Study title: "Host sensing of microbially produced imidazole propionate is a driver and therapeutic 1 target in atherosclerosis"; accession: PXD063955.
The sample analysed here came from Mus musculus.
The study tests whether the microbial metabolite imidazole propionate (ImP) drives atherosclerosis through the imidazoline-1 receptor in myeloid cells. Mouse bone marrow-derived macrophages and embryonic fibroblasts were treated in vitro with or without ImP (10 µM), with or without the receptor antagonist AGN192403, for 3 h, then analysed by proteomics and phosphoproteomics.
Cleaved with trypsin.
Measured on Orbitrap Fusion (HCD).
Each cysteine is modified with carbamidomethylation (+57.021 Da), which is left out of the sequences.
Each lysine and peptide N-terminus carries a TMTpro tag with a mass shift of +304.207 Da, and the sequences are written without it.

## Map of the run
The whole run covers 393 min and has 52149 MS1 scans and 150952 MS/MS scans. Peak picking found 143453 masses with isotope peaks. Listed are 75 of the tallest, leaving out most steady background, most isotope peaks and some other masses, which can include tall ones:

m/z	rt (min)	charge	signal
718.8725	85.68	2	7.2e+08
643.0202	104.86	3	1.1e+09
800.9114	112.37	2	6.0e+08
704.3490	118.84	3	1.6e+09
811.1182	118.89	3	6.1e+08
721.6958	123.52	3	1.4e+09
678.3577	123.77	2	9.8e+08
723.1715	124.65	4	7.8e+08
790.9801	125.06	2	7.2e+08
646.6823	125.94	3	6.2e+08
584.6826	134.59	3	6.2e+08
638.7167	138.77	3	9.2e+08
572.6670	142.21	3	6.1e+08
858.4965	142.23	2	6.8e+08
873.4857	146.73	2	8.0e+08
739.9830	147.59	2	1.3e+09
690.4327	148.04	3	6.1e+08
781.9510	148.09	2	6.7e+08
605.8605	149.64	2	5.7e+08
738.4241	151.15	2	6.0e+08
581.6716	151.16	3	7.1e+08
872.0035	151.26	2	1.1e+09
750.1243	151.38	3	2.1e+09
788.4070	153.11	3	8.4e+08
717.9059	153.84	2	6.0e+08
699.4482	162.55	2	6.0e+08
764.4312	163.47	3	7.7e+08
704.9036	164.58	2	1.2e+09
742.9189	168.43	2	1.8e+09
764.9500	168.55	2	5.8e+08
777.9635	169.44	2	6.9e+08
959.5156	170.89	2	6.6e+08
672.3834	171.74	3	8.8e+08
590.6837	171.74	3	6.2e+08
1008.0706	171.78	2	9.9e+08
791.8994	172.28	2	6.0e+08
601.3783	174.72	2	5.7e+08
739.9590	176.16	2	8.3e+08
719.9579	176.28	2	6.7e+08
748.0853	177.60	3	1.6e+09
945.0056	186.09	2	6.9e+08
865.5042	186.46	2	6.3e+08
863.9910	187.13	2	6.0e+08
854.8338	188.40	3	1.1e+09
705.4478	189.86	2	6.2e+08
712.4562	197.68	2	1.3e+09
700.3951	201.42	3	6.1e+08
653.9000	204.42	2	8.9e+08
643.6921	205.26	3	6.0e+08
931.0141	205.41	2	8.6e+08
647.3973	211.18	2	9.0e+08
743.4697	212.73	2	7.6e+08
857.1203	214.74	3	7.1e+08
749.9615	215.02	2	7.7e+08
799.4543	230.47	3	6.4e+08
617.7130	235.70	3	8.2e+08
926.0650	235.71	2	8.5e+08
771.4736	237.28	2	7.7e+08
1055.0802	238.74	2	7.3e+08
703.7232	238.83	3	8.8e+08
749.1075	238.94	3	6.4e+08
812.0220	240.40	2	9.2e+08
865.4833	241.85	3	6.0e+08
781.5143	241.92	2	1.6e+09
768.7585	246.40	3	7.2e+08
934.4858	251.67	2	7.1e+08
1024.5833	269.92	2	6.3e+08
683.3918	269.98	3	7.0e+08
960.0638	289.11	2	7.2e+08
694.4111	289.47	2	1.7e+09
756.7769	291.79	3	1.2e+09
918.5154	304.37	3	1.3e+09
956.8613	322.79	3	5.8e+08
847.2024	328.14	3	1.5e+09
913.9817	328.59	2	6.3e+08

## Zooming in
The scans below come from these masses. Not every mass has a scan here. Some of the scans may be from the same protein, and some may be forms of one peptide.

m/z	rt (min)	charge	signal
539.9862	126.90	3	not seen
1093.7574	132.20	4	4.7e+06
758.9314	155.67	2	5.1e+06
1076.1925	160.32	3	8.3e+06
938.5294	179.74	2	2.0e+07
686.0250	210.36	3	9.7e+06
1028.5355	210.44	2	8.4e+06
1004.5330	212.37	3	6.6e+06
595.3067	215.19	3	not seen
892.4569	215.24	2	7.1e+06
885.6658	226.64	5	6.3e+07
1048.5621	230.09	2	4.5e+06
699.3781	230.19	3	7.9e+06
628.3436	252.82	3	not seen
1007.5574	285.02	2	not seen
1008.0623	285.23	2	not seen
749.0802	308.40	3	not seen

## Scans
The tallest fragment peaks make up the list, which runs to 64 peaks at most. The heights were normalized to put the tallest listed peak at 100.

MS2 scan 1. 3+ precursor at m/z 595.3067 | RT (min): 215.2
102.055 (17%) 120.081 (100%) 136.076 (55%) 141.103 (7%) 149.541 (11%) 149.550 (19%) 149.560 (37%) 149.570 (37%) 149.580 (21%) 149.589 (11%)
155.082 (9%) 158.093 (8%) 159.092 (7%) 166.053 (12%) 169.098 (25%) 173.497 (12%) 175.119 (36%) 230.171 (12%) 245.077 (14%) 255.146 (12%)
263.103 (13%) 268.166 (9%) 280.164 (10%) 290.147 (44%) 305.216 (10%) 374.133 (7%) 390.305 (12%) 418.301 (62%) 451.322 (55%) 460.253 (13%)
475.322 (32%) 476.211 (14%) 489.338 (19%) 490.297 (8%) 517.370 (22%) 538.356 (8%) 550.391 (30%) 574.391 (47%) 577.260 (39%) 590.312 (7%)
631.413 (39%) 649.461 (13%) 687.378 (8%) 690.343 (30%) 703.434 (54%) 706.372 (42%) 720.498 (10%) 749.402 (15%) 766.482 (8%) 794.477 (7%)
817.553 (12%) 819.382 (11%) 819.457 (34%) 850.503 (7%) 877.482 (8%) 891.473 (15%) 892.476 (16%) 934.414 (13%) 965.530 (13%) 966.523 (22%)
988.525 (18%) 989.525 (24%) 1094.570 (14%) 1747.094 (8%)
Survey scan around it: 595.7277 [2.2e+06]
Best match: LGVEFDEITADDR [99%]
Peaks accounted for:
102.055 (17%)(Imm-E) 120.081 (100%)(Imm-F) 136.076 (55%)(?) 141.103 (7%)(?) 149.541 (11%)(?) 149.550 (19%)(?) 149.560 (37%)(?) 149.570 (37%)(?) 149.580 (21%)(?) 149.589 (11%)(?)
155.082 (9%)(?) 158.093 (8%)(y1-17) 159.092 (7%)(?) 166.053 (12%)(?) 169.098 (25%)(?) 173.497 (12%)(?) 175.119 (36%)(y1) 230.171 (12%)(?) 245.077 (14%)(?) 255.146 (12%)(?)
263.103 (13%)(?) 268.166 (9%)(?) 280.164 (10%)(?) 290.147 (44%)(y2) 305.216 (10%)(cleaved tag) 374.133 (7%)(?) 390.305 (12%)(a1) 418.301 (62%)(b1) 451.322 (55%)(?) 460.253 (13%)(?)
475.322 (32%)(b2) 476.211 (14%)(y4) 489.338 (19%)(?) 490.297 (8%)(?) 517.370 (22%)(?) 538.356 (8%)(?) 550.391 (30%)(?) 574.391 (47%)(b3) 577.260 (39%)(y5) 590.312 (7%)(?)
631.413 (39%)(?) 649.461 (13%)(?) 687.378 (8%)(?) 690.343 (30%)(y6) 703.434 (54%)(b4) 706.372 (42%)(?) 720.498 (10%)(?) 749.402 (15%)(?) 766.482 (8%)(?) 794.477 (7%)(?)
817.553 (12%)(?) 819.382 (11%)(y7) 819.457 (34%)(?) 850.503 (7%)(b5) 877.482 (8%)(?) 891.473 (15%)(?) 892.476 (16%)(?) 934.414 (13%)(y8) 965.530 (13%)(b6) 966.523 (22%)(?)
988.525 (18%)(?) 989.525 (24%)(?) 1094.570 (14%)(b7) 1747.094 (8%)(?)

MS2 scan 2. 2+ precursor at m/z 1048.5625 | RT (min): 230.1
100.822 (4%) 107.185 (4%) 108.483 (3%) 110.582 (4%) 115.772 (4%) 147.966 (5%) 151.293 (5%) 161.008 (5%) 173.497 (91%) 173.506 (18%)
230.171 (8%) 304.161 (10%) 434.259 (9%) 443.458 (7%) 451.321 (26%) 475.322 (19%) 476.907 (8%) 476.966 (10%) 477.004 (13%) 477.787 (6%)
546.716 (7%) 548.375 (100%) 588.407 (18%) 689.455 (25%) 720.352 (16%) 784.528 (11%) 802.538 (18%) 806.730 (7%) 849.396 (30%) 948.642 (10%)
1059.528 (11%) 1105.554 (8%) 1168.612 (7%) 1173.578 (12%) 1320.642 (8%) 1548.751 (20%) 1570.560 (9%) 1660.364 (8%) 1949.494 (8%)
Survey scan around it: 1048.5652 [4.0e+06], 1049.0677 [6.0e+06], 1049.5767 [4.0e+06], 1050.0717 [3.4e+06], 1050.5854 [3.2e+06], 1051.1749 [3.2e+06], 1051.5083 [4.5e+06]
Best match: EGGGDEPLNFLDPK [99%]
Peaks accounted for:
100.822 (4%)(?) 107.185 (4%)(?) 108.483 (3%)(?) 110.582 (4%)(?) 115.772 (4%)(?) 147.966 (5%)(?) 151.293 (5%)(?) 161.008 (5%)(?) 173.497 (91%)(?) 173.506 (18%)(?)
230.171 (8%)(?) 304.161 (10%)(?) 434.259 (9%)(b1) 443.458 (7%)(?) 451.321 (26%)(y1) 475.322 (19%)(?) 476.907 (8%)(?) 476.966 (10%)(?) 477.004 (13%)(?) 477.787 (6%)(?)
546.716 (7%)(?) 548.375 (100%)(y2) 588.407 (18%)(?) 689.455 (25%)(?) 720.352 (16%)(b5) 784.528 (11%)(?) 802.538 (18%)(?) 806.730 (7%)(?) 849.396 (30%)(b6) 948.642 (10%)(?)
1059.528 (11%)(b8) 1105.554 (8%)(?) 1168.612 (7%)(?) 1173.578 (12%)(b9) 1320.642 (8%)(b10) 1548.751 (20%)(b12) 1570.560 (9%)(?) 1660.364 (8%)(?) 1949.494 (8%)(?)

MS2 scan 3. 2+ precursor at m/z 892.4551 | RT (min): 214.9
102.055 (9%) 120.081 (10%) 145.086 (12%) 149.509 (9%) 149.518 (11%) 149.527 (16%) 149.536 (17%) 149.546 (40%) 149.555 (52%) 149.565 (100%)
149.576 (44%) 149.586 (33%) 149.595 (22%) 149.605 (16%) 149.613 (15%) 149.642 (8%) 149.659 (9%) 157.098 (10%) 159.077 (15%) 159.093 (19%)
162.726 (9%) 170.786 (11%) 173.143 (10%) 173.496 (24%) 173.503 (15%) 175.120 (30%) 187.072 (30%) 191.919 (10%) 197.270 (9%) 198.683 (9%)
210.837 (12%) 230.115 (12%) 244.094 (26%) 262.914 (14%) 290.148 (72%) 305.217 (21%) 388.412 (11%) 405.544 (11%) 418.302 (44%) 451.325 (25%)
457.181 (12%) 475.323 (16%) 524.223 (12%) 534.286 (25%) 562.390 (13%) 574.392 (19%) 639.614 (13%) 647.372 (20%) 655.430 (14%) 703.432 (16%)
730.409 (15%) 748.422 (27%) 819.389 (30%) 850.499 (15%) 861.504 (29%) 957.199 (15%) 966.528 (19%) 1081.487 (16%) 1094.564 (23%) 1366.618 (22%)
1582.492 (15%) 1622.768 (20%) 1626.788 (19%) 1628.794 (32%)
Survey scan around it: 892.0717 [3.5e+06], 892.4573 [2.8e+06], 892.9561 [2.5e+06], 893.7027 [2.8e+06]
The same neutral mass as scan 1, in a different charge state and at about the same time. Shared peaks include that scan's b1, b2, b3, b4, b5, y1, y2 and y7.
Best match: LGVEFDEITADDR [99%]
Peaks accounted for:
102.055 (9%)(Imm-E) 120.081 (10%)(Imm-F) 145.086 (12%)(?) 149.509 (9%)(?) 149.518 (11%)(?) 149.527 (16%)(?) 149.536 (17%)(?) 149.546 (40%)(?) 149.555 (52%)(?) 149.565 (100%)(?)
149.576 (44%)(?) 149.586 (33%)(?) 149.595 (22%)(?) 149.605 (16%)(?) 149.613 (15%)(?) 149.642 (8%)(?) 149.659 (9%)(?) 157.098 (10%)(?) 159.077 (15%)(?) 159.093 (19%)(?)
162.726 (9%)(?) 170.786 (11%)(?) 173.143 (10%)(?) 173.496 (24%)(?) 173.503 (15%)(?) 175.120 (30%)(y1) 187.072 (30%)(?) 191.919 (10%)(?) 197.270 (9%)(?) 198.683 (9%)(?)
210.837 (12%)(?) 230.115 (12%)(?) 244.094 (26%)(?) 262.914 (14%)(?) 290.148 (72%)(y2) 305.217 (21%)(cleaved tag) 388.412 (11%)(?) 405.544 (11%)(?) 418.302 (44%)(b1) 451.325 (25%)(?)
457.181 (12%)(?) 475.323 (16%)(b2) 524.223 (12%)(?) 534.286 (25%)(?) 562.390 (13%)(?) 574.392 (19%)(b3) 639.614 (13%)(?) 647.372 (20%)(?) 655.430 (14%)(?) 703.432 (16%)(b4)
730.409 (15%)(?) 748.422 (27%)(?) 819.389 (30%)(y7) 850.499 (15%)(b5) 861.504 (29%)(?) 957.199 (15%)(?) 966.528 (19%)(?) 1081.487 (16%)(y9) 1094.564 (23%)(?) 1366.618 (22%)(y12)
1582.492 (15%)(?) 1622.768 (20%)(?) 1626.788 (19%)(?) 1628.794 (32%)(?)

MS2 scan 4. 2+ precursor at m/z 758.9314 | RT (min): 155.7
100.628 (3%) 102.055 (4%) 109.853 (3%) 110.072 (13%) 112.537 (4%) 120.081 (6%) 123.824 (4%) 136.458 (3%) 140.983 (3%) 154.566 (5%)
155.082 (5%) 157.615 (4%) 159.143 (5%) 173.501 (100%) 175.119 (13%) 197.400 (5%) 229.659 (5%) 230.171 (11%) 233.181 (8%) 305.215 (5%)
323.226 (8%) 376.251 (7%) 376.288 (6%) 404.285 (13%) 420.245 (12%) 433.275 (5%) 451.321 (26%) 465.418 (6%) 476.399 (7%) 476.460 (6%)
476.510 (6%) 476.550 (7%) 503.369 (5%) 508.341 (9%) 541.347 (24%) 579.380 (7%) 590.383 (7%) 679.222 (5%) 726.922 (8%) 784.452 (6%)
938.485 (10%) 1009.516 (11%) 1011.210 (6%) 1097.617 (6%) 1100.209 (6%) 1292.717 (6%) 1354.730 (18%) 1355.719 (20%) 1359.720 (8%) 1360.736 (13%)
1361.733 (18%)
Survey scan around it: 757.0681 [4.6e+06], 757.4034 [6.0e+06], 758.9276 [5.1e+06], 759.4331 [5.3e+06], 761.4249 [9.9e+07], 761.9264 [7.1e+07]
Best match: DFEELAGK [95%]
Peaks accounted for:
100.628 (3%)(?) 102.055 (4%)(Imm-E) 109.853 (3%)(?) 110.072 (13%)(?) 112.537 (4%)(?) 120.081 (6%)(Imm-F) 123.824 (4%)(?) 136.458 (3%)(?) 140.983 (3%)(?) 154.566 (5%)(?)
155.082 (5%)(?) 157.615 (4%)(?) 159.143 (5%)(?) 173.501 (100%)(?) 175.119 (13%)(?) 197.400 (5%)(?) 229.659 (5%)(?) 230.171 (11%)(?) 233.181 (8%)(?) 305.215 (5%)(cleaved tag)
323.226 (8%)(?) 376.251 (7%)(?) 376.288 (6%)(?) 404.285 (13%)(?) 420.245 (12%)(b1) 433.275 (5%)(?) 451.321 (26%)(y1) 465.418 (6%)(?) 476.399 (7%)(?) 476.460 (6%)(?)
476.510 (6%)(?) 476.550 (7%)(?) 503.369 (5%)(?) 508.341 (9%)(y2) 541.347 (24%)(?) 579.380 (7%)(y3) 590.383 (7%)(?) 679.222 (5%)(?) 726.922 (8%)(?) 784.452 (6%)(?)
938.485 (10%)(b5) 1009.516 (11%)(b6) 1011.210 (6%)(?) 1097.617 (6%)(y7) 1100.209 (6%)(?) 1292.717 (6%)(?) 1354.730 (18%)(?) 1355.719 (20%)(?) 1359.720 (8%)(?) 1360.736 (13%)(?)
1361.733 (18%)(?)

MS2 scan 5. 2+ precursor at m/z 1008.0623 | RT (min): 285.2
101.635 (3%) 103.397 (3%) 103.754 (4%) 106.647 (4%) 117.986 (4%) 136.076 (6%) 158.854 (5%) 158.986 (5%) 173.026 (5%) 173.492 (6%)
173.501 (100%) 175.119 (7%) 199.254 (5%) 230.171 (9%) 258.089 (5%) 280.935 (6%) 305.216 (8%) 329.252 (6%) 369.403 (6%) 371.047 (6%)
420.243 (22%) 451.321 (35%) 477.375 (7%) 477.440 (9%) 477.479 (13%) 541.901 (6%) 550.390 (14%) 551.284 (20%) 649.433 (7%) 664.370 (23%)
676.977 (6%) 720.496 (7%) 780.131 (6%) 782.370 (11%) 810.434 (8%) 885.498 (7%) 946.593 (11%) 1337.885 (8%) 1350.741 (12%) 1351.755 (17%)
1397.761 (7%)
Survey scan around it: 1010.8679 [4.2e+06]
Best match: DMLPCFPEGLVK at M+1 [99%]
Peaks accounted for:
101.635 (3%)(?) 103.397 (3%)(?) 103.754 (4%)(?) 106.647 (4%)(?) 117.986 (4%)(?) 136.076 (6%)(?) 158.854 (5%)(?) 158.986 (5%)(?) 173.026 (5%)(?) 173.492 (6%)(?)
173.501 (100%)(?) 175.119 (7%)(?) 199.254 (5%)(?) 230.171 (9%)(?) 258.089 (5%)(?) 280.935 (6%)(?) 305.216 (8%)(cleaved tag) 329.252 (6%)(?) 369.403 (6%)(?) 371.047 (6%)(?)
420.243 (22%)(b1) 451.321 (35%)(y1) 477.375 (7%)(?) 477.440 (9%)(?) 477.479 (13%)(?) 541.901 (6%)(?) 550.390 (14%)(y2) 551.284 (20%)(b2) 649.433 (7%)(?) 664.370 (23%)(b3)
676.977 (6%)(?) 720.496 (7%)(y4) 780.131 (6%)(?) 782.370 (11%)(?) 810.434 (8%)(?) 885.498 (7%)(?) 946.593 (11%)(y6) 1337.885 (8%)(?) 1350.741 (12%)(y9) 1351.755 (17%)(y9 isotope)
1397.761 (7%)(?)

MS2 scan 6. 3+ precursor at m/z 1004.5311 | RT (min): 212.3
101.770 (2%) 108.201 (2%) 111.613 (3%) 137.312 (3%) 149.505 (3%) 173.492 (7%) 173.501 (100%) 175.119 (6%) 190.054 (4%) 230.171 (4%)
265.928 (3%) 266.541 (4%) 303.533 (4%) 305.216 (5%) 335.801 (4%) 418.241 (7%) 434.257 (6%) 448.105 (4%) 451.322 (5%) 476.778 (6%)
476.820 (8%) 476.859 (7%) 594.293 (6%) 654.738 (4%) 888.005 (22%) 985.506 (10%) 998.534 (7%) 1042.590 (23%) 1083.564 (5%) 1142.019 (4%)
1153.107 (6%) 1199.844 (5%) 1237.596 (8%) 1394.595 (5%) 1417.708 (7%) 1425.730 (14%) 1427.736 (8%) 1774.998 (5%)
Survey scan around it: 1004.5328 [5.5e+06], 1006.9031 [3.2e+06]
Best match: ECLGMNLDGNKEPVSLVESGVR [90%]
Peaks accounted for:
101.770 (2%)(?) 108.201 (2%)(?) 111.613 (3%)(?) 137.312 (3%)(?) 149.505 (3%)(?) 173.492 (7%)(?) 173.501 (100%)(?) 175.119 (6%)(y1) 190.054 (4%)(?) 230.171 (4%)(?)
265.928 (3%)(?) 266.541 (4%)(?) 303.533 (4%)(?) 305.216 (5%)(cleaved tag) 335.801 (4%)(?) 418.241 (7%)(y4) 434.257 (6%)(b1) 448.105 (4%)(?) 451.322 (5%)(?) 476.778 (6%)(?)
476.820 (8%)(?) 476.859 (7%)(?) 594.293 (6%)(b2) 654.738 (4%)(?) 888.005 (22%)(y14^2) 985.506 (10%)(b12^2) 998.534 (7%)(p-18^3) 1042.590 (23%)(y10) 1083.564 (5%)(b14^2) 1142.019 (4%)(?)
1153.107 (6%)(y19^2) 1199.844 (5%)(?) 1237.596 (8%)(b8) 1394.595 (5%)(?) 1417.708 (7%)(?) 1425.730 (14%)(?) 1427.736 (8%)(?) 1774.998 (5%)(y14)

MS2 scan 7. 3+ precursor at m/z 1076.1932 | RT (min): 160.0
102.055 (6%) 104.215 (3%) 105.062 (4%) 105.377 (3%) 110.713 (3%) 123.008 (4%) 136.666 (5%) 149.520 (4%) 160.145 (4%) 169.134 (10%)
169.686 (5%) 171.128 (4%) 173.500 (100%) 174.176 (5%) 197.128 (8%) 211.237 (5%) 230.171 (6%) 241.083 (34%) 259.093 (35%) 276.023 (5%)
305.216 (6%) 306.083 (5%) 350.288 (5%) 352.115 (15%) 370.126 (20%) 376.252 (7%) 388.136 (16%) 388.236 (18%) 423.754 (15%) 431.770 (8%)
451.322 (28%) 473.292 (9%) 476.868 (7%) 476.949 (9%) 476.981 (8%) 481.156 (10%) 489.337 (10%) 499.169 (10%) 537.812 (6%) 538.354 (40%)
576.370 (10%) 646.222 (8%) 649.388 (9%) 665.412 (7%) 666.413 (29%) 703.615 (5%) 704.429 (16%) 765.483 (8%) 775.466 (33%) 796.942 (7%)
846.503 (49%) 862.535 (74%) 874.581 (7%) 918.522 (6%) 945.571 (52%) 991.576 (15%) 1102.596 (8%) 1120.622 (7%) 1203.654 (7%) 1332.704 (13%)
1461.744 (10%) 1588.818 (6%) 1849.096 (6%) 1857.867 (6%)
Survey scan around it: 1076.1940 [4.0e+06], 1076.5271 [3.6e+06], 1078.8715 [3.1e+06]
Best match: ALSQAAVEEEEEEEEEEEPVQSK [99%]
Peaks accounted for:
102.055 (6%)(Imm-E) 104.215 (3%)(?) 105.062 (4%)(?) 105.377 (3%)(?) 110.713 (3%)(?) 123.008 (4%)(?) 136.666 (5%)(?) 149.520 (4%)(?) 160.145 (4%)(?) 169.134 (10%)(internal PV-28)
169.686 (5%)(?) 171.128 (4%)(?) 173.500 (100%)(?) 174.176 (5%)(?) 197.128 (8%)(internal PV) 211.237 (5%)(?) 230.171 (6%)(?) 241.083 (34%)(internal EE-18) 259.093 (35%)(internal EE) 276.023 (5%)(?)
305.216 (6%)(cleaved tag) 306.083 (5%)(?) 350.288 (5%)(?) 352.115 (15%)(?) 370.126 (20%)(internal EEE-18) 376.252 (7%)(b1) 388.136 (16%)(internal EEE) 388.236 (18%)(?) 423.754 (15%)(?) 431.770 (8%)(y5^2)
451.322 (28%)(y1) 473.292 (9%)(?) 476.868 (7%)(?) 476.949 (9%)(?) 476.981 (8%)(?) 481.156 (10%)(?) 489.337 (10%)(b2) 499.169 (10%)(?) 537.812 (6%)(?) 538.354 (40%)(y2)
576.370 (10%)(b3) 646.222 (8%)(?) 649.388 (9%)(y3-17) 665.412 (7%)(?) 666.413 (29%)(y3) 703.615 (5%)(?) 704.429 (16%)(b4) 765.483 (8%)(y4) 775.466 (33%)(b5) 796.942 (7%)(?)
846.503 (49%)(b6) 862.535 (74%)(y5) 874.581 (7%)(?) 918.522 (6%)(?) 945.571 (52%)(b7) 991.576 (15%)(y6) 1102.596 (8%)(?) 1120.622 (7%)(y7) 1203.654 (7%)(b9) 1332.704 (13%)(b10)
1461.744 (10%)(b11) 1588.818 (6%)(?) 1849.096 (6%)(?) 1857.867 (6%)(?)

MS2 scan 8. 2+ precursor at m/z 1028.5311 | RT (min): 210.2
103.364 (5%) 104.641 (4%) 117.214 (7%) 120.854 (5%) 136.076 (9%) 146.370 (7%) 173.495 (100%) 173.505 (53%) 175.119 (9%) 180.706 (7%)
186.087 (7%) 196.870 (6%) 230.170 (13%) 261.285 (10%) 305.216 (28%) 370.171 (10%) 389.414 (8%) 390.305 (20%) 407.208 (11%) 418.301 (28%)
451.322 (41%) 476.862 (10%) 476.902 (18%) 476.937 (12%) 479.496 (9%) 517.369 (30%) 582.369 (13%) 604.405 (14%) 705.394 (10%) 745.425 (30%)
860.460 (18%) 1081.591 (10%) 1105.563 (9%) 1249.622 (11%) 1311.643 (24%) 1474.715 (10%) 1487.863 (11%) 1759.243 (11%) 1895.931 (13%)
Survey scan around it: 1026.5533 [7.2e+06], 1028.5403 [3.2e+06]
Best match: LVSSENFDDYMK [99%]
Peaks accounted for:
103.364 (5%)(?) 104.641 (4%)(?) 117.214 (7%)(?) 120.854 (5%)(?) 136.076 (9%)(Imm-Y) 146.370 (7%)(?) 173.495 (100%)(?) 173.505 (53%)(?) 175.119 (9%)(?) 180.706 (7%)(?)
186.087 (7%)(?) 196.870 (6%)(?) 230.170 (13%)(?) 261.285 (10%)(?) 305.216 (28%)(cleaved tag) 370.171 (10%)(?) 389.414 (8%)(?) 390.305 (20%)(a1) 407.208 (11%)(?) 418.301 (28%)(b1)
451.322 (41%)(y1) 476.862 (10%)(?) 476.902 (18%)(?) 476.937 (12%)(?) 479.496 (9%)(?) 517.369 (30%)(b2) 582.369 (13%)(y2) 604.405 (14%)(b3) 705.394 (10%)(?) 745.425 (30%)(y3)
860.460 (18%)(y4) 1081.591 (10%)(b7) 1105.563 (9%)(?) 1249.622 (11%)(?) 1311.643 (24%)(b9) 1474.715 (10%)(b10) 1487.863 (11%)(?) 1759.243 (11%)(?) 1895.931 (13%)(?)

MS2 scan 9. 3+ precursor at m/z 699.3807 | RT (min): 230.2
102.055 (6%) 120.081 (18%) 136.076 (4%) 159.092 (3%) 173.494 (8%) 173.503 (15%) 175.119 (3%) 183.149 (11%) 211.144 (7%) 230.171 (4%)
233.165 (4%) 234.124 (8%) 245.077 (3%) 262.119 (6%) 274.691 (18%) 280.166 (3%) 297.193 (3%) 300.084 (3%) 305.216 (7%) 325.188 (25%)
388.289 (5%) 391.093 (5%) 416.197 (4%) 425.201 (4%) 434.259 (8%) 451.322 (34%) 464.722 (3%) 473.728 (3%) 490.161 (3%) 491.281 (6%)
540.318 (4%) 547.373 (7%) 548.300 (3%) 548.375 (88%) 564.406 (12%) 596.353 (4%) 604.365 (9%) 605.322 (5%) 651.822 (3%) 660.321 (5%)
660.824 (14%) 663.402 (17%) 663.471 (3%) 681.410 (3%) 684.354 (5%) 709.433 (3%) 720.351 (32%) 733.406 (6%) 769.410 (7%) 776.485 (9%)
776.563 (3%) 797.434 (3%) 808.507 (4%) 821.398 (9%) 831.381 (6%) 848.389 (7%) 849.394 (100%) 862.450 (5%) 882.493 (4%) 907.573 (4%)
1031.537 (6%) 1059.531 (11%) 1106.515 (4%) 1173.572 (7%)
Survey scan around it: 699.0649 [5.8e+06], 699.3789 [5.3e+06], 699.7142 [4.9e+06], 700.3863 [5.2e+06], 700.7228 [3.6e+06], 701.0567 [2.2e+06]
The same neutral mass as scan 2, in a different charge state and at about the same time. Recurring here: scan 2's b1, b5, b6, b8, b9, y1 and y2.
Best match: EGGGDEPLNFLDPK [99%]
Peaks accounted for:
102.055 (6%)(Imm-E) 120.081 (18%)(Imm-F) 136.076 (4%)(?) 159.092 (3%)(?) 173.494 (8%)(?) 173.503 (15%)(?) 175.119 (3%)(?) 183.149 (11%)(internal PL-28) 211.144 (7%)(internal PL) 230.171 (4%)(?)
233.165 (4%)(?) 234.124 (8%)(internal NF-28) 245.077 (3%)(internal DE) 262.119 (6%)(internal NF) 274.691 (18%)(y2^2) 280.166 (3%)(?) 297.193 (3%)(?) 300.084 (3%)(?) 305.216 (7%)(cleaved tag) 325.188 (25%)(internal PLN)
388.289 (5%)(?) 391.093 (5%)(?) 416.197 (4%)(?) 425.201 (4%)(?) 434.259 (8%)(b1) 451.322 (34%)(y1) 464.722 (3%)(?) 473.728 (3%)(?) 490.161 (3%)(?) 491.281 (6%)(b2)
540.318 (4%)(?) 547.373 (7%)(?) 548.300 (3%)(b3) 548.375 (88%)(y2) 564.406 (12%)(?) 596.353 (4%)(?) 604.365 (9%)(?) 605.322 (5%)(b4) 651.822 (3%)(?) 660.321 (5%)(?)
660.824 (14%)(?) 663.402 (17%)(y3) 663.471 (3%)(?) 681.410 (3%)(?) 684.354 (5%)(?) 709.433 (3%)(?) 720.351 (32%)(b5) 733.406 (6%)(?) 769.410 (7%)(?) 776.485 (9%)(y4)
776.563 (3%)(?) 797.434 (3%)(?) 808.507 (4%)(?) 821.398 (9%)(a6) 831.381 (6%)(b6-18) 848.389 (7%)(?) 849.394 (100%)(b6) 862.450 (5%)(?) 882.493 (4%)(?) 907.573 (4%)(?)
1031.537 (6%)(a8) 1059.531 (11%)(b8) 1106.515 (4%)(?) 1173.572 (7%)(b9)

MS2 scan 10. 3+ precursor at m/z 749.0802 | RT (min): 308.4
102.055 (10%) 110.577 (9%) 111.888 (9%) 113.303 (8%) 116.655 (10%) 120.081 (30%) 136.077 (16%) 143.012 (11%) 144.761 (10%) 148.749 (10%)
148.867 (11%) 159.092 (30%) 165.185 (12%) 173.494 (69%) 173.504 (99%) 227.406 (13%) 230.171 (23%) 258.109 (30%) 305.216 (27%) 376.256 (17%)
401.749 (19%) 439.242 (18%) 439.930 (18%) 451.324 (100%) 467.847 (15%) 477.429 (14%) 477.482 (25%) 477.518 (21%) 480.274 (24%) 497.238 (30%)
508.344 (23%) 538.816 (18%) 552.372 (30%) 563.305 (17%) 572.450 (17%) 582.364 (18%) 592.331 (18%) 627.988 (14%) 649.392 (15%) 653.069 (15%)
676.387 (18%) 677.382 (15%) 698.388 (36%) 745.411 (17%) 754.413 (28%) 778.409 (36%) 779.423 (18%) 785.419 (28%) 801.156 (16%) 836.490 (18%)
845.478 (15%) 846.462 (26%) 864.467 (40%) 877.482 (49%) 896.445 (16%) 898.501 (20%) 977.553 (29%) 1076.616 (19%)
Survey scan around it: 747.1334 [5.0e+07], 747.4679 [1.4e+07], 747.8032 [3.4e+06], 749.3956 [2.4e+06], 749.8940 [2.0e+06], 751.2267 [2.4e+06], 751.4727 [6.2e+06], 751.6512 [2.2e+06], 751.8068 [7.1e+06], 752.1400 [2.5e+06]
Best match: EEISTLVGDVLSSCK [99%]
Peaks accounted for:
102.055 (10%)(Imm-E) 110.577 (9%)(?) 111.888 (9%)(?) 113.303 (8%)(?) 116.655 (10%)(?) 120.081 (30%)(?) 136.077 (16%)(?) 143.012 (11%)(?) 144.761 (10%)(?) 148.749 (10%)(?)
148.867 (11%)(?) 159.092 (30%)(?) 165.185 (12%)(?) 173.494 (69%)(?) 173.504 (99%)(?) 227.406 (13%)(?) 230.171 (23%)(?) 258.109 (30%)(?) 305.216 (27%)(cleaved tag) 376.256 (17%)(?)
401.749 (19%)(?) 439.242 (18%)(?) 439.930 (18%)(?) 451.324 (100%)(y1) 467.847 (15%)(?) 477.429 (14%)(?) 477.482 (25%)(?) 477.518 (21%)(?) 480.274 (24%)(?) 497.238 (30%)(?)
508.344 (23%)(?) 538.816 (18%)(?) 552.372 (30%)(?) 563.305 (17%)(b2) 572.450 (17%)(?) 582.364 (18%)(?) 592.331 (18%)(?) 627.988 (14%)(?) 649.392 (15%)(?) 653.069 (15%)(?)
676.387 (18%)(b3) 677.382 (15%)(?) 698.388 (36%)(y3) 745.411 (17%)(b4-18) 754.413 (28%)(?) 778.409 (36%)(?) 779.423 (18%)(?) 785.419 (28%)(y4) 801.156 (16%)(?) 836.490 (18%)(?)
845.478 (15%)(?) 846.462 (26%)(b5-18) 864.467 (40%)(b5) 877.482 (49%)(?) 896.445 (16%)(?) 898.501 (20%)(y5) 977.553 (29%)(b6) 1076.616 (19%)(b7)

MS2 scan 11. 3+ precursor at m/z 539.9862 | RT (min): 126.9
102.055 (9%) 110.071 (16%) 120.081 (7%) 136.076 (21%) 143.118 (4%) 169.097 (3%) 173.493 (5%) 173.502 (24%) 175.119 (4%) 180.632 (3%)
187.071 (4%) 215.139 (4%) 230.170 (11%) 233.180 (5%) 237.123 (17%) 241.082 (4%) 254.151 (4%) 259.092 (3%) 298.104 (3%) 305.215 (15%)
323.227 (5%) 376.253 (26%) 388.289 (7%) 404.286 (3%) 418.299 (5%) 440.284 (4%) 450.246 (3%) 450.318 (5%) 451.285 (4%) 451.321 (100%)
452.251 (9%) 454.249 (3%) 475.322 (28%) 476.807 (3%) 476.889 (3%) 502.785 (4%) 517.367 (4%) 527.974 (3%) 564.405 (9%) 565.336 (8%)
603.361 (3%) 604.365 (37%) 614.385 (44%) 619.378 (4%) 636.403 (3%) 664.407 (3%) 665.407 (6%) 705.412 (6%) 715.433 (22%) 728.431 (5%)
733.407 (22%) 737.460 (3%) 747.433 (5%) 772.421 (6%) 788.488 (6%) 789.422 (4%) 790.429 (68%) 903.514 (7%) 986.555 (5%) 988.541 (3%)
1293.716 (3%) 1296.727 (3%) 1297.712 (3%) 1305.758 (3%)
Best match: AVEEGLTYK [99%]
Peaks accounted for:
102.055 (9%)(Imm-E) 110.071 (16%)(?) 120.081 (7%)(?) 136.076 (21%)(Imm-Y) 143.118 (4%)(?) 169.097 (3%)(?) 173.493 (5%)(?) 173.502 (24%)(?) 175.119 (4%)(?) 180.632 (3%)(?)
187.071 (4%)(internal EG) 215.139 (4%)(internal LT) 230.170 (11%)(?) 233.180 (5%)(?) 237.123 (17%)(?) 241.082 (4%)(internal EE-18) 254.151 (4%)(?) 259.092 (3%)(internal EE) 298.104 (3%)(?) 305.215 (15%)(cleaved tag)
323.227 (5%)(?) 376.253 (26%)(b1) 388.289 (7%)(?) 404.286 (3%)(?) 418.299 (5%)(?) 440.284 (4%)(?) 450.246 (3%)(?) 450.318 (5%)(?) 451.285 (4%)(?) 451.321 (100%)(y1)
452.251 (9%)(?) 454.249 (3%)(?) 475.322 (28%)(b2) 476.807 (3%)(?) 476.889 (3%)(?) 502.785 (4%)(?) 517.367 (4%)(?) 527.974 (3%)(?) 564.405 (9%)(?) 565.336 (8%)(?)
603.361 (3%)(?) 604.365 (37%)(b3) 614.385 (44%)(y2) 619.378 (4%)(?) 636.403 (3%)(?) 664.407 (3%)(?) 665.407 (6%)(?) 705.412 (6%)(a4) 715.433 (22%)(y3) 728.431 (5%)(?)
733.407 (22%)(b4) 737.460 (3%)(?) 747.433 (5%)(?) 772.421 (6%)(b5-18) 788.488 (6%)(?) 789.422 (4%)(?) 790.429 (68%)(b5) 903.514 (7%)(b6) 986.555 (5%)(b7-18) 988.541 (3%)(?)
1293.716 (3%)(?) 1296.727 (3%)(?) 1297.712 (3%)(?) 1305.758 (3%)(?)

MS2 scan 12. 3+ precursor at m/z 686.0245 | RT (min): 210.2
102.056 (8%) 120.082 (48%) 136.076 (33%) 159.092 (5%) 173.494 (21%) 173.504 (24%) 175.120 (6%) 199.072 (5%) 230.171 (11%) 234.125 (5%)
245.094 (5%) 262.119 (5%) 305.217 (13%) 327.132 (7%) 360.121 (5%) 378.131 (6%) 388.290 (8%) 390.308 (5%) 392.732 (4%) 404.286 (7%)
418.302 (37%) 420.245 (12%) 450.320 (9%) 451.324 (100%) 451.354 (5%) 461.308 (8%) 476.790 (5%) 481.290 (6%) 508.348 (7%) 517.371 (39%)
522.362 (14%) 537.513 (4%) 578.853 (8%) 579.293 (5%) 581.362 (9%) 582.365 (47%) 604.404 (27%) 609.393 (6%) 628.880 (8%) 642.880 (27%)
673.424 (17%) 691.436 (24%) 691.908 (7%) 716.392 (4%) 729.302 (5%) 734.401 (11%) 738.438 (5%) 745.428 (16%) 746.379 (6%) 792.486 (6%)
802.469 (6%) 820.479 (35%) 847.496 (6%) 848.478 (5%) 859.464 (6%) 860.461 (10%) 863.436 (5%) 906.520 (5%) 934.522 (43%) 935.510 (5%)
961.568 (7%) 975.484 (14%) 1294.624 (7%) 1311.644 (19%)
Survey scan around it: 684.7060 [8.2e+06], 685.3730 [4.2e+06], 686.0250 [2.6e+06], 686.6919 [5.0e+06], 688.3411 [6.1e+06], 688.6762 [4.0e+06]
The same neutral mass as scan 8, in a different charge state and at about the same time. Shared peaks include scan 8's b1, b2, b3, b9, y1, y2, y3 and y4.
Best match: LVSSENFDDYMK [99%]
Peaks accounted for:
102.056 (8%)(Imm-E) 120.082 (48%)(Imm-F) 136.076 (33%)(Imm-Y) 159.092 (5%)(?) 173.494 (21%)(?) 173.504 (24%)(?) 175.120 (6%)(?) 199.072 (5%)(?) 230.171 (11%)(?) 234.125 (5%)(internal NF-28)
245.094 (5%)(?) 262.119 (5%)(internal NF) 305.217 (13%)(cleaved tag) 327.132 (7%)(?) 360.121 (5%)(?) 378.131 (6%)(internal FDD) 388.290 (8%)(?) 390.308 (5%)(a1) 392.732 (4%)(?) 404.286 (7%)(?)
418.302 (37%)(b1) 420.245 (12%)(?) 450.320 (9%)(?) 451.324 (100%)(y1) 451.354 (5%)(?) 461.308 (8%)(?) 476.790 (5%)(?) 481.290 (6%)(?) 508.348 (7%)(?) 517.371 (39%)(b2)
522.362 (14%)(?) 537.513 (4%)(?) 578.853 (8%)(?) 579.293 (5%)(?) 581.362 (9%)(?) 582.365 (47%)(y2) 604.404 (27%)(b3) 609.393 (6%)(?) 628.880 (8%)(?) 642.880 (27%)(?)
673.424 (17%)(b4-18) 691.436 (24%)(b4) 691.908 (7%)(?) 716.392 (4%)(?) 729.302 (5%)(?) 734.401 (11%)(?) 738.438 (5%)(?) 745.428 (16%)(y3) 746.379 (6%)(?) 792.486 (6%)(a5)
802.469 (6%)(b5-18) 820.479 (35%)(b5) 847.496 (6%)(?) 848.478 (5%)(?) 859.464 (6%)(?) 860.461 (10%)(y4) 863.436 (5%)(?) 906.520 (5%)(?) 934.522 (43%)(b6) 935.510 (5%)(?)
961.568 (7%)(?) 975.484 (14%)(y5) 1294.624 (7%)(b9-17) 1311.644 (19%)(b9)

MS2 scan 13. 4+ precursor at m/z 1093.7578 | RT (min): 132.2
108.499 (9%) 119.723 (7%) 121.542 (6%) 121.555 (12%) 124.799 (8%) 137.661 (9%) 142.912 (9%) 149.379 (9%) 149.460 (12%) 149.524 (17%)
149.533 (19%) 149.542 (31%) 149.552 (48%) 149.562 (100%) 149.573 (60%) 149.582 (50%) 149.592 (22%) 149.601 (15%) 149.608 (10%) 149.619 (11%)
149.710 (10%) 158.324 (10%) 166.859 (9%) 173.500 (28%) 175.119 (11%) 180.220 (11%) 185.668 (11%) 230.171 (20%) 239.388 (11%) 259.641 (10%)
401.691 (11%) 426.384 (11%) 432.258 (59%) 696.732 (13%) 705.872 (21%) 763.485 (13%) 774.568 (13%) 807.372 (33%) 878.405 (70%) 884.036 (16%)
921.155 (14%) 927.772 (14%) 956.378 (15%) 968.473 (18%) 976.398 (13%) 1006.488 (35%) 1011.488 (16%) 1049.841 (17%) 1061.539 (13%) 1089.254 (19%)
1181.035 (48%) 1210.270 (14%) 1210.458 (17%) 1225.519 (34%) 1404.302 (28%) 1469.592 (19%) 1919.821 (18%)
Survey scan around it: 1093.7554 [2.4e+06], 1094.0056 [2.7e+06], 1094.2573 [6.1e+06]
Best match: EEEDGNKVEEEDGTKGEDEDMTDAMEDASVR [90%]
Peaks accounted for:
108.499 (9%)(?) 119.723 (7%)(?) 121.542 (6%)(?) 121.555 (12%)(?) 124.799 (8%)(?) 137.661 (9%)(?) 142.912 (9%)(?) 149.379 (9%)(?) 149.460 (12%)(?) 149.524 (17%)(?)
149.533 (19%)(?) 149.542 (31%)(?) 149.552 (48%)(?) 149.562 (100%)(?) 149.573 (60%)(?) 149.582 (50%)(?) 149.592 (22%)(?) 149.601 (15%)(?) 149.608 (10%)(?) 149.619 (11%)(?)
149.710 (10%)(?) 158.324 (10%)(?) 166.859 (9%)(?) 173.500 (28%)(?) 175.119 (11%)(y1) 180.220 (11%)(?) 185.668 (11%)(?) 230.171 (20%)(?) 239.388 (11%)(?) 259.641 (10%)(?)
401.691 (11%)(?) 426.384 (11%)(?) 432.258 (59%)(y4) 696.732 (13%)(?) 705.872 (21%)(b7^2) 763.485 (13%)(?) 774.568 (13%)(?) 807.372 (33%)(b4) 878.405 (70%)(y8) 884.036 (16%)(?)
921.155 (14%)(?) 927.772 (14%)(?) 956.378 (15%)(?) 968.473 (18%)(b18^3) 976.398 (13%)(y9-17) 1006.488 (35%)(b12^2) 1011.488 (16%)(b19^3) 1049.841 (17%)(b20^3) 1061.539 (13%)(?) 1089.254 (19%)(p-18^4)
1181.035 (48%)(y19^2) 1210.270 (14%)(?) 1210.458 (17%)(?) 1225.519 (34%)(y11) 1404.302 (28%)(?) 1469.592 (19%)(y13) 1919.821 (18%)(?)

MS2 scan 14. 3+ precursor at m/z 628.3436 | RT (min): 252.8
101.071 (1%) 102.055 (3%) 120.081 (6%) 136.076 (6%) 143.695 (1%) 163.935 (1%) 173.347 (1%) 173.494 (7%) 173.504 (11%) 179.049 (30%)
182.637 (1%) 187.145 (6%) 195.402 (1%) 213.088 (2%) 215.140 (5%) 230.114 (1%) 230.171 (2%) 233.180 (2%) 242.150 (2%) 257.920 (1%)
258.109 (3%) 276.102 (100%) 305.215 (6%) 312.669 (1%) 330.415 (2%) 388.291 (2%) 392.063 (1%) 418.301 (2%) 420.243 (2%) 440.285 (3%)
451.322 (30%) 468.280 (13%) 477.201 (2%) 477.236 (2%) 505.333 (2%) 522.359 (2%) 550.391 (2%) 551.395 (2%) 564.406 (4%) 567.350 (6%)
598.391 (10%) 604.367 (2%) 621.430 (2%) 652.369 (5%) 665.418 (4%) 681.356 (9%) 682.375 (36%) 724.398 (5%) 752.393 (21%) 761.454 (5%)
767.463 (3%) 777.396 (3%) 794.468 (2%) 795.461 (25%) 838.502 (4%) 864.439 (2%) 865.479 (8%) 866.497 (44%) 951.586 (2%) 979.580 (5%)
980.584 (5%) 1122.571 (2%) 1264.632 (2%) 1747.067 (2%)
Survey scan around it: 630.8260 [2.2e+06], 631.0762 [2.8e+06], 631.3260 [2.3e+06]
Best match: DFGGAIQEYFK [99%]
Peaks accounted for:
101.071 (1%)(Imm-Q) 102.055 (3%)(Imm-E) 120.081 (6%)(Imm-F) 136.076 (6%)(Imm-Y) 143.695 (1%)(?) 163.935 (1%)(?) 173.347 (1%)(?) 173.494 (7%)(?) 173.504 (11%)(?) 179.049 (30%)(?)
182.637 (1%)(?) 187.145 (6%)(?) 195.402 (1%)(?) 213.088 (2%)(?) 215.140 (5%)(?) 230.114 (1%)(?) 230.171 (2%)(?) 233.180 (2%)(?) 242.150 (2%)(internal GAI) 257.920 (1%)(?)
258.109 (3%)(?) 276.102 (100%)(?) 305.215 (6%)(cleaved tag) 312.669 (1%)(?) 330.415 (2%)(?) 388.291 (2%)(?) 392.063 (1%)(?) 418.301 (2%)(?) 420.243 (2%)(b1) 440.285 (3%)(?)
451.322 (30%)(y1) 468.280 (13%)(?) 477.201 (2%)(?) 477.236 (2%)(?) 505.333 (2%)(?) 522.359 (2%)(?) 550.391 (2%)(?) 551.395 (2%)(?) 564.406 (4%)(?) 567.350 (6%)(?)
598.391 (10%)(y2) 604.367 (2%)(?) 621.430 (2%)(?) 652.369 (5%)(?) 665.418 (4%)(?) 681.356 (9%)(b4) 682.375 (36%)(?) 724.398 (5%)(a5) 752.393 (21%)(b5) 761.454 (5%)(y3)
767.463 (3%)(?) 777.396 (3%)(?) 794.468 (2%)(?) 795.461 (25%)(?) 838.502 (4%)(?) 864.439 (2%)(?) 865.479 (8%)(b6) 866.497 (44%)(?) 951.586 (2%)(?) 979.580 (5%)(?)
980.584 (5%)(?) 1122.571 (2%)(b8) 1264.632 (2%)(?) 1747.067 (2%)(?)

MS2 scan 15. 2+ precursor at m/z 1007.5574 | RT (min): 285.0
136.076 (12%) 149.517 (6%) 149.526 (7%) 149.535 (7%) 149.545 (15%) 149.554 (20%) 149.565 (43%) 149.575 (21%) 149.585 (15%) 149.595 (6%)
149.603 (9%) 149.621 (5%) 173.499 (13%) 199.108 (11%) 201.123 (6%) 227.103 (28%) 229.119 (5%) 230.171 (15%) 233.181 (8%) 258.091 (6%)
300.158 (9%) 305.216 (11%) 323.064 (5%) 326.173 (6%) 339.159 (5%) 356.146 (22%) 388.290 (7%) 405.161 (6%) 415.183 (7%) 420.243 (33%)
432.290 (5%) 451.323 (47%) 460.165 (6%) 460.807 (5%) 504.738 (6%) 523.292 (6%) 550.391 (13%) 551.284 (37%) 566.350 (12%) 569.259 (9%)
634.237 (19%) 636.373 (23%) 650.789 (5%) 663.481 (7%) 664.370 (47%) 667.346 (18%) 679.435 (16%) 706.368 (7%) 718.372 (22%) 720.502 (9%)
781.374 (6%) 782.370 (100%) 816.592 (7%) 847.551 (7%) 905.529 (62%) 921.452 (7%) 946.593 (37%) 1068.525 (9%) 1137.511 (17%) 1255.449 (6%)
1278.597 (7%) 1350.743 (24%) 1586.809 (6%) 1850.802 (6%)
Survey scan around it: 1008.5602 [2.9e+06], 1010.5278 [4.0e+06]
Best match: DMLPCFPEGLVK [99%]
Peaks accounted for:
136.076 (12%)(?) 149.517 (6%)(?) 149.526 (7%)(?) 149.535 (7%)(?) 149.545 (15%)(?) 149.554 (20%)(?) 149.565 (43%)(?) 149.575 (21%)(?) 149.585 (15%)(?) 149.595 (6%)(?)
149.603 (9%)(?) 149.621 (5%)(?) 173.499 (13%)(?) 199.108 (11%)(?) 201.123 (6%)(?) 227.103 (28%)(?) 229.119 (5%)(?) 230.171 (15%)(?) 233.181 (8%)(?) 258.091 (6%)(?)
300.158 (9%)(internal EGL) 305.216 (11%)(cleaved tag) 323.064 (5%)(?) 326.173 (6%)(?) 339.159 (5%)(?) 356.146 (22%)(?) 388.290 (7%)(?) 405.161 (6%)(internal PCF) 415.183 (7%)(?) 420.243 (33%)(b1)
432.290 (5%)(?) 451.323 (47%)(y1) 460.165 (6%)(?) 460.807 (5%)(?) 504.738 (6%)(?) 523.292 (6%)(a2) 550.391 (13%)(y2) 551.284 (37%)(b2) 566.350 (12%)(?) 569.259 (9%)(?)
634.237 (19%)(?) 636.373 (23%)(a3) 650.789 (5%)(?) 663.481 (7%)(y3) 664.370 (47%)(b3) 667.346 (18%)(?) 679.435 (16%)(?) 706.368 (7%)(?) 718.372 (22%)(?) 720.502 (9%)(y4)
781.374 (6%)(?) 782.370 (100%)(?) 816.592 (7%)(?) 847.551 (7%)(?) 905.529 (62%)(?) 921.452 (7%)(b5) 946.593 (37%)(y6) 1068.525 (9%)(b6) 1137.511 (17%)(?) 1255.449 (6%)(?)
1278.597 (7%)(?) 1350.743 (24%)(y9) 1586.809 (6%)(?) 1850.802 (6%)(?)

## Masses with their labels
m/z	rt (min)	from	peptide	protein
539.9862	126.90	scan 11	AVEEGLTYK	Rrp12
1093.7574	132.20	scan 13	EEEDGNKVEEEDGTKGEDEDMTDAMEDASVR	Rrp12
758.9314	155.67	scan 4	DFEELAGK	Thumpd3
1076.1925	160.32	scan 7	ALSQAAVEEEEEEEEEEEPVQSK	Rrp12
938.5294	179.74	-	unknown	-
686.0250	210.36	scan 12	LVSSENFDDYMK	Fabp4
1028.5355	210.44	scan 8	LVSSENFDDYMK	Fabp4
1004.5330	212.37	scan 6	ECLGMNLDGNKEPVSLVESGVR	Thumpd3
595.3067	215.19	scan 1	LGVEFDEITADDR	Fabp4
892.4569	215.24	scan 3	LGVEFDEITADDR	Fabp4
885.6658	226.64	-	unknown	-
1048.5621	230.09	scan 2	EGGGDEPLNFLDPK	Rrp12
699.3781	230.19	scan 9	EGGGDEPLNFLDPK	Rrp12
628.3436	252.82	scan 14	DFGGAIQEYFK	Thumpd3
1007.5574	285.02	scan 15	DMLPCFPEGLVK	Rrp12
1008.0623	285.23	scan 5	DMLPCFPEGLVK at M+1	Rrp12
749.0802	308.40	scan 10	EEISTLVGDVLSSCK	Thumpd3

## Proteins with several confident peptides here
- Scans 1, 3, 8 and 12: 2 peptides of Fatty acid-binding protein, adipocyte (Fabp4, P04117). These scans cover residues 11-22 and 67-79 of its 132 residues.
- Scans 2, 5, 7, 9, 11, 13 and 15: 5 peptides of RRP12-like protein (Rrp12, Q6P5B0). These scans cover residues 314-325, 475-483, 1048-1070, 1110-1123 and 1157-1187 of its 1295 residues.
- Scans 4, 6, 10 and 14: 4 peptides of tRNA (guanine(6)-N(2))-methyltransferase THUMP3 (Thumpd3, P97770). These scans cover residues 11-32, 118-125, 197-211 and 250-260 of its 505 residues.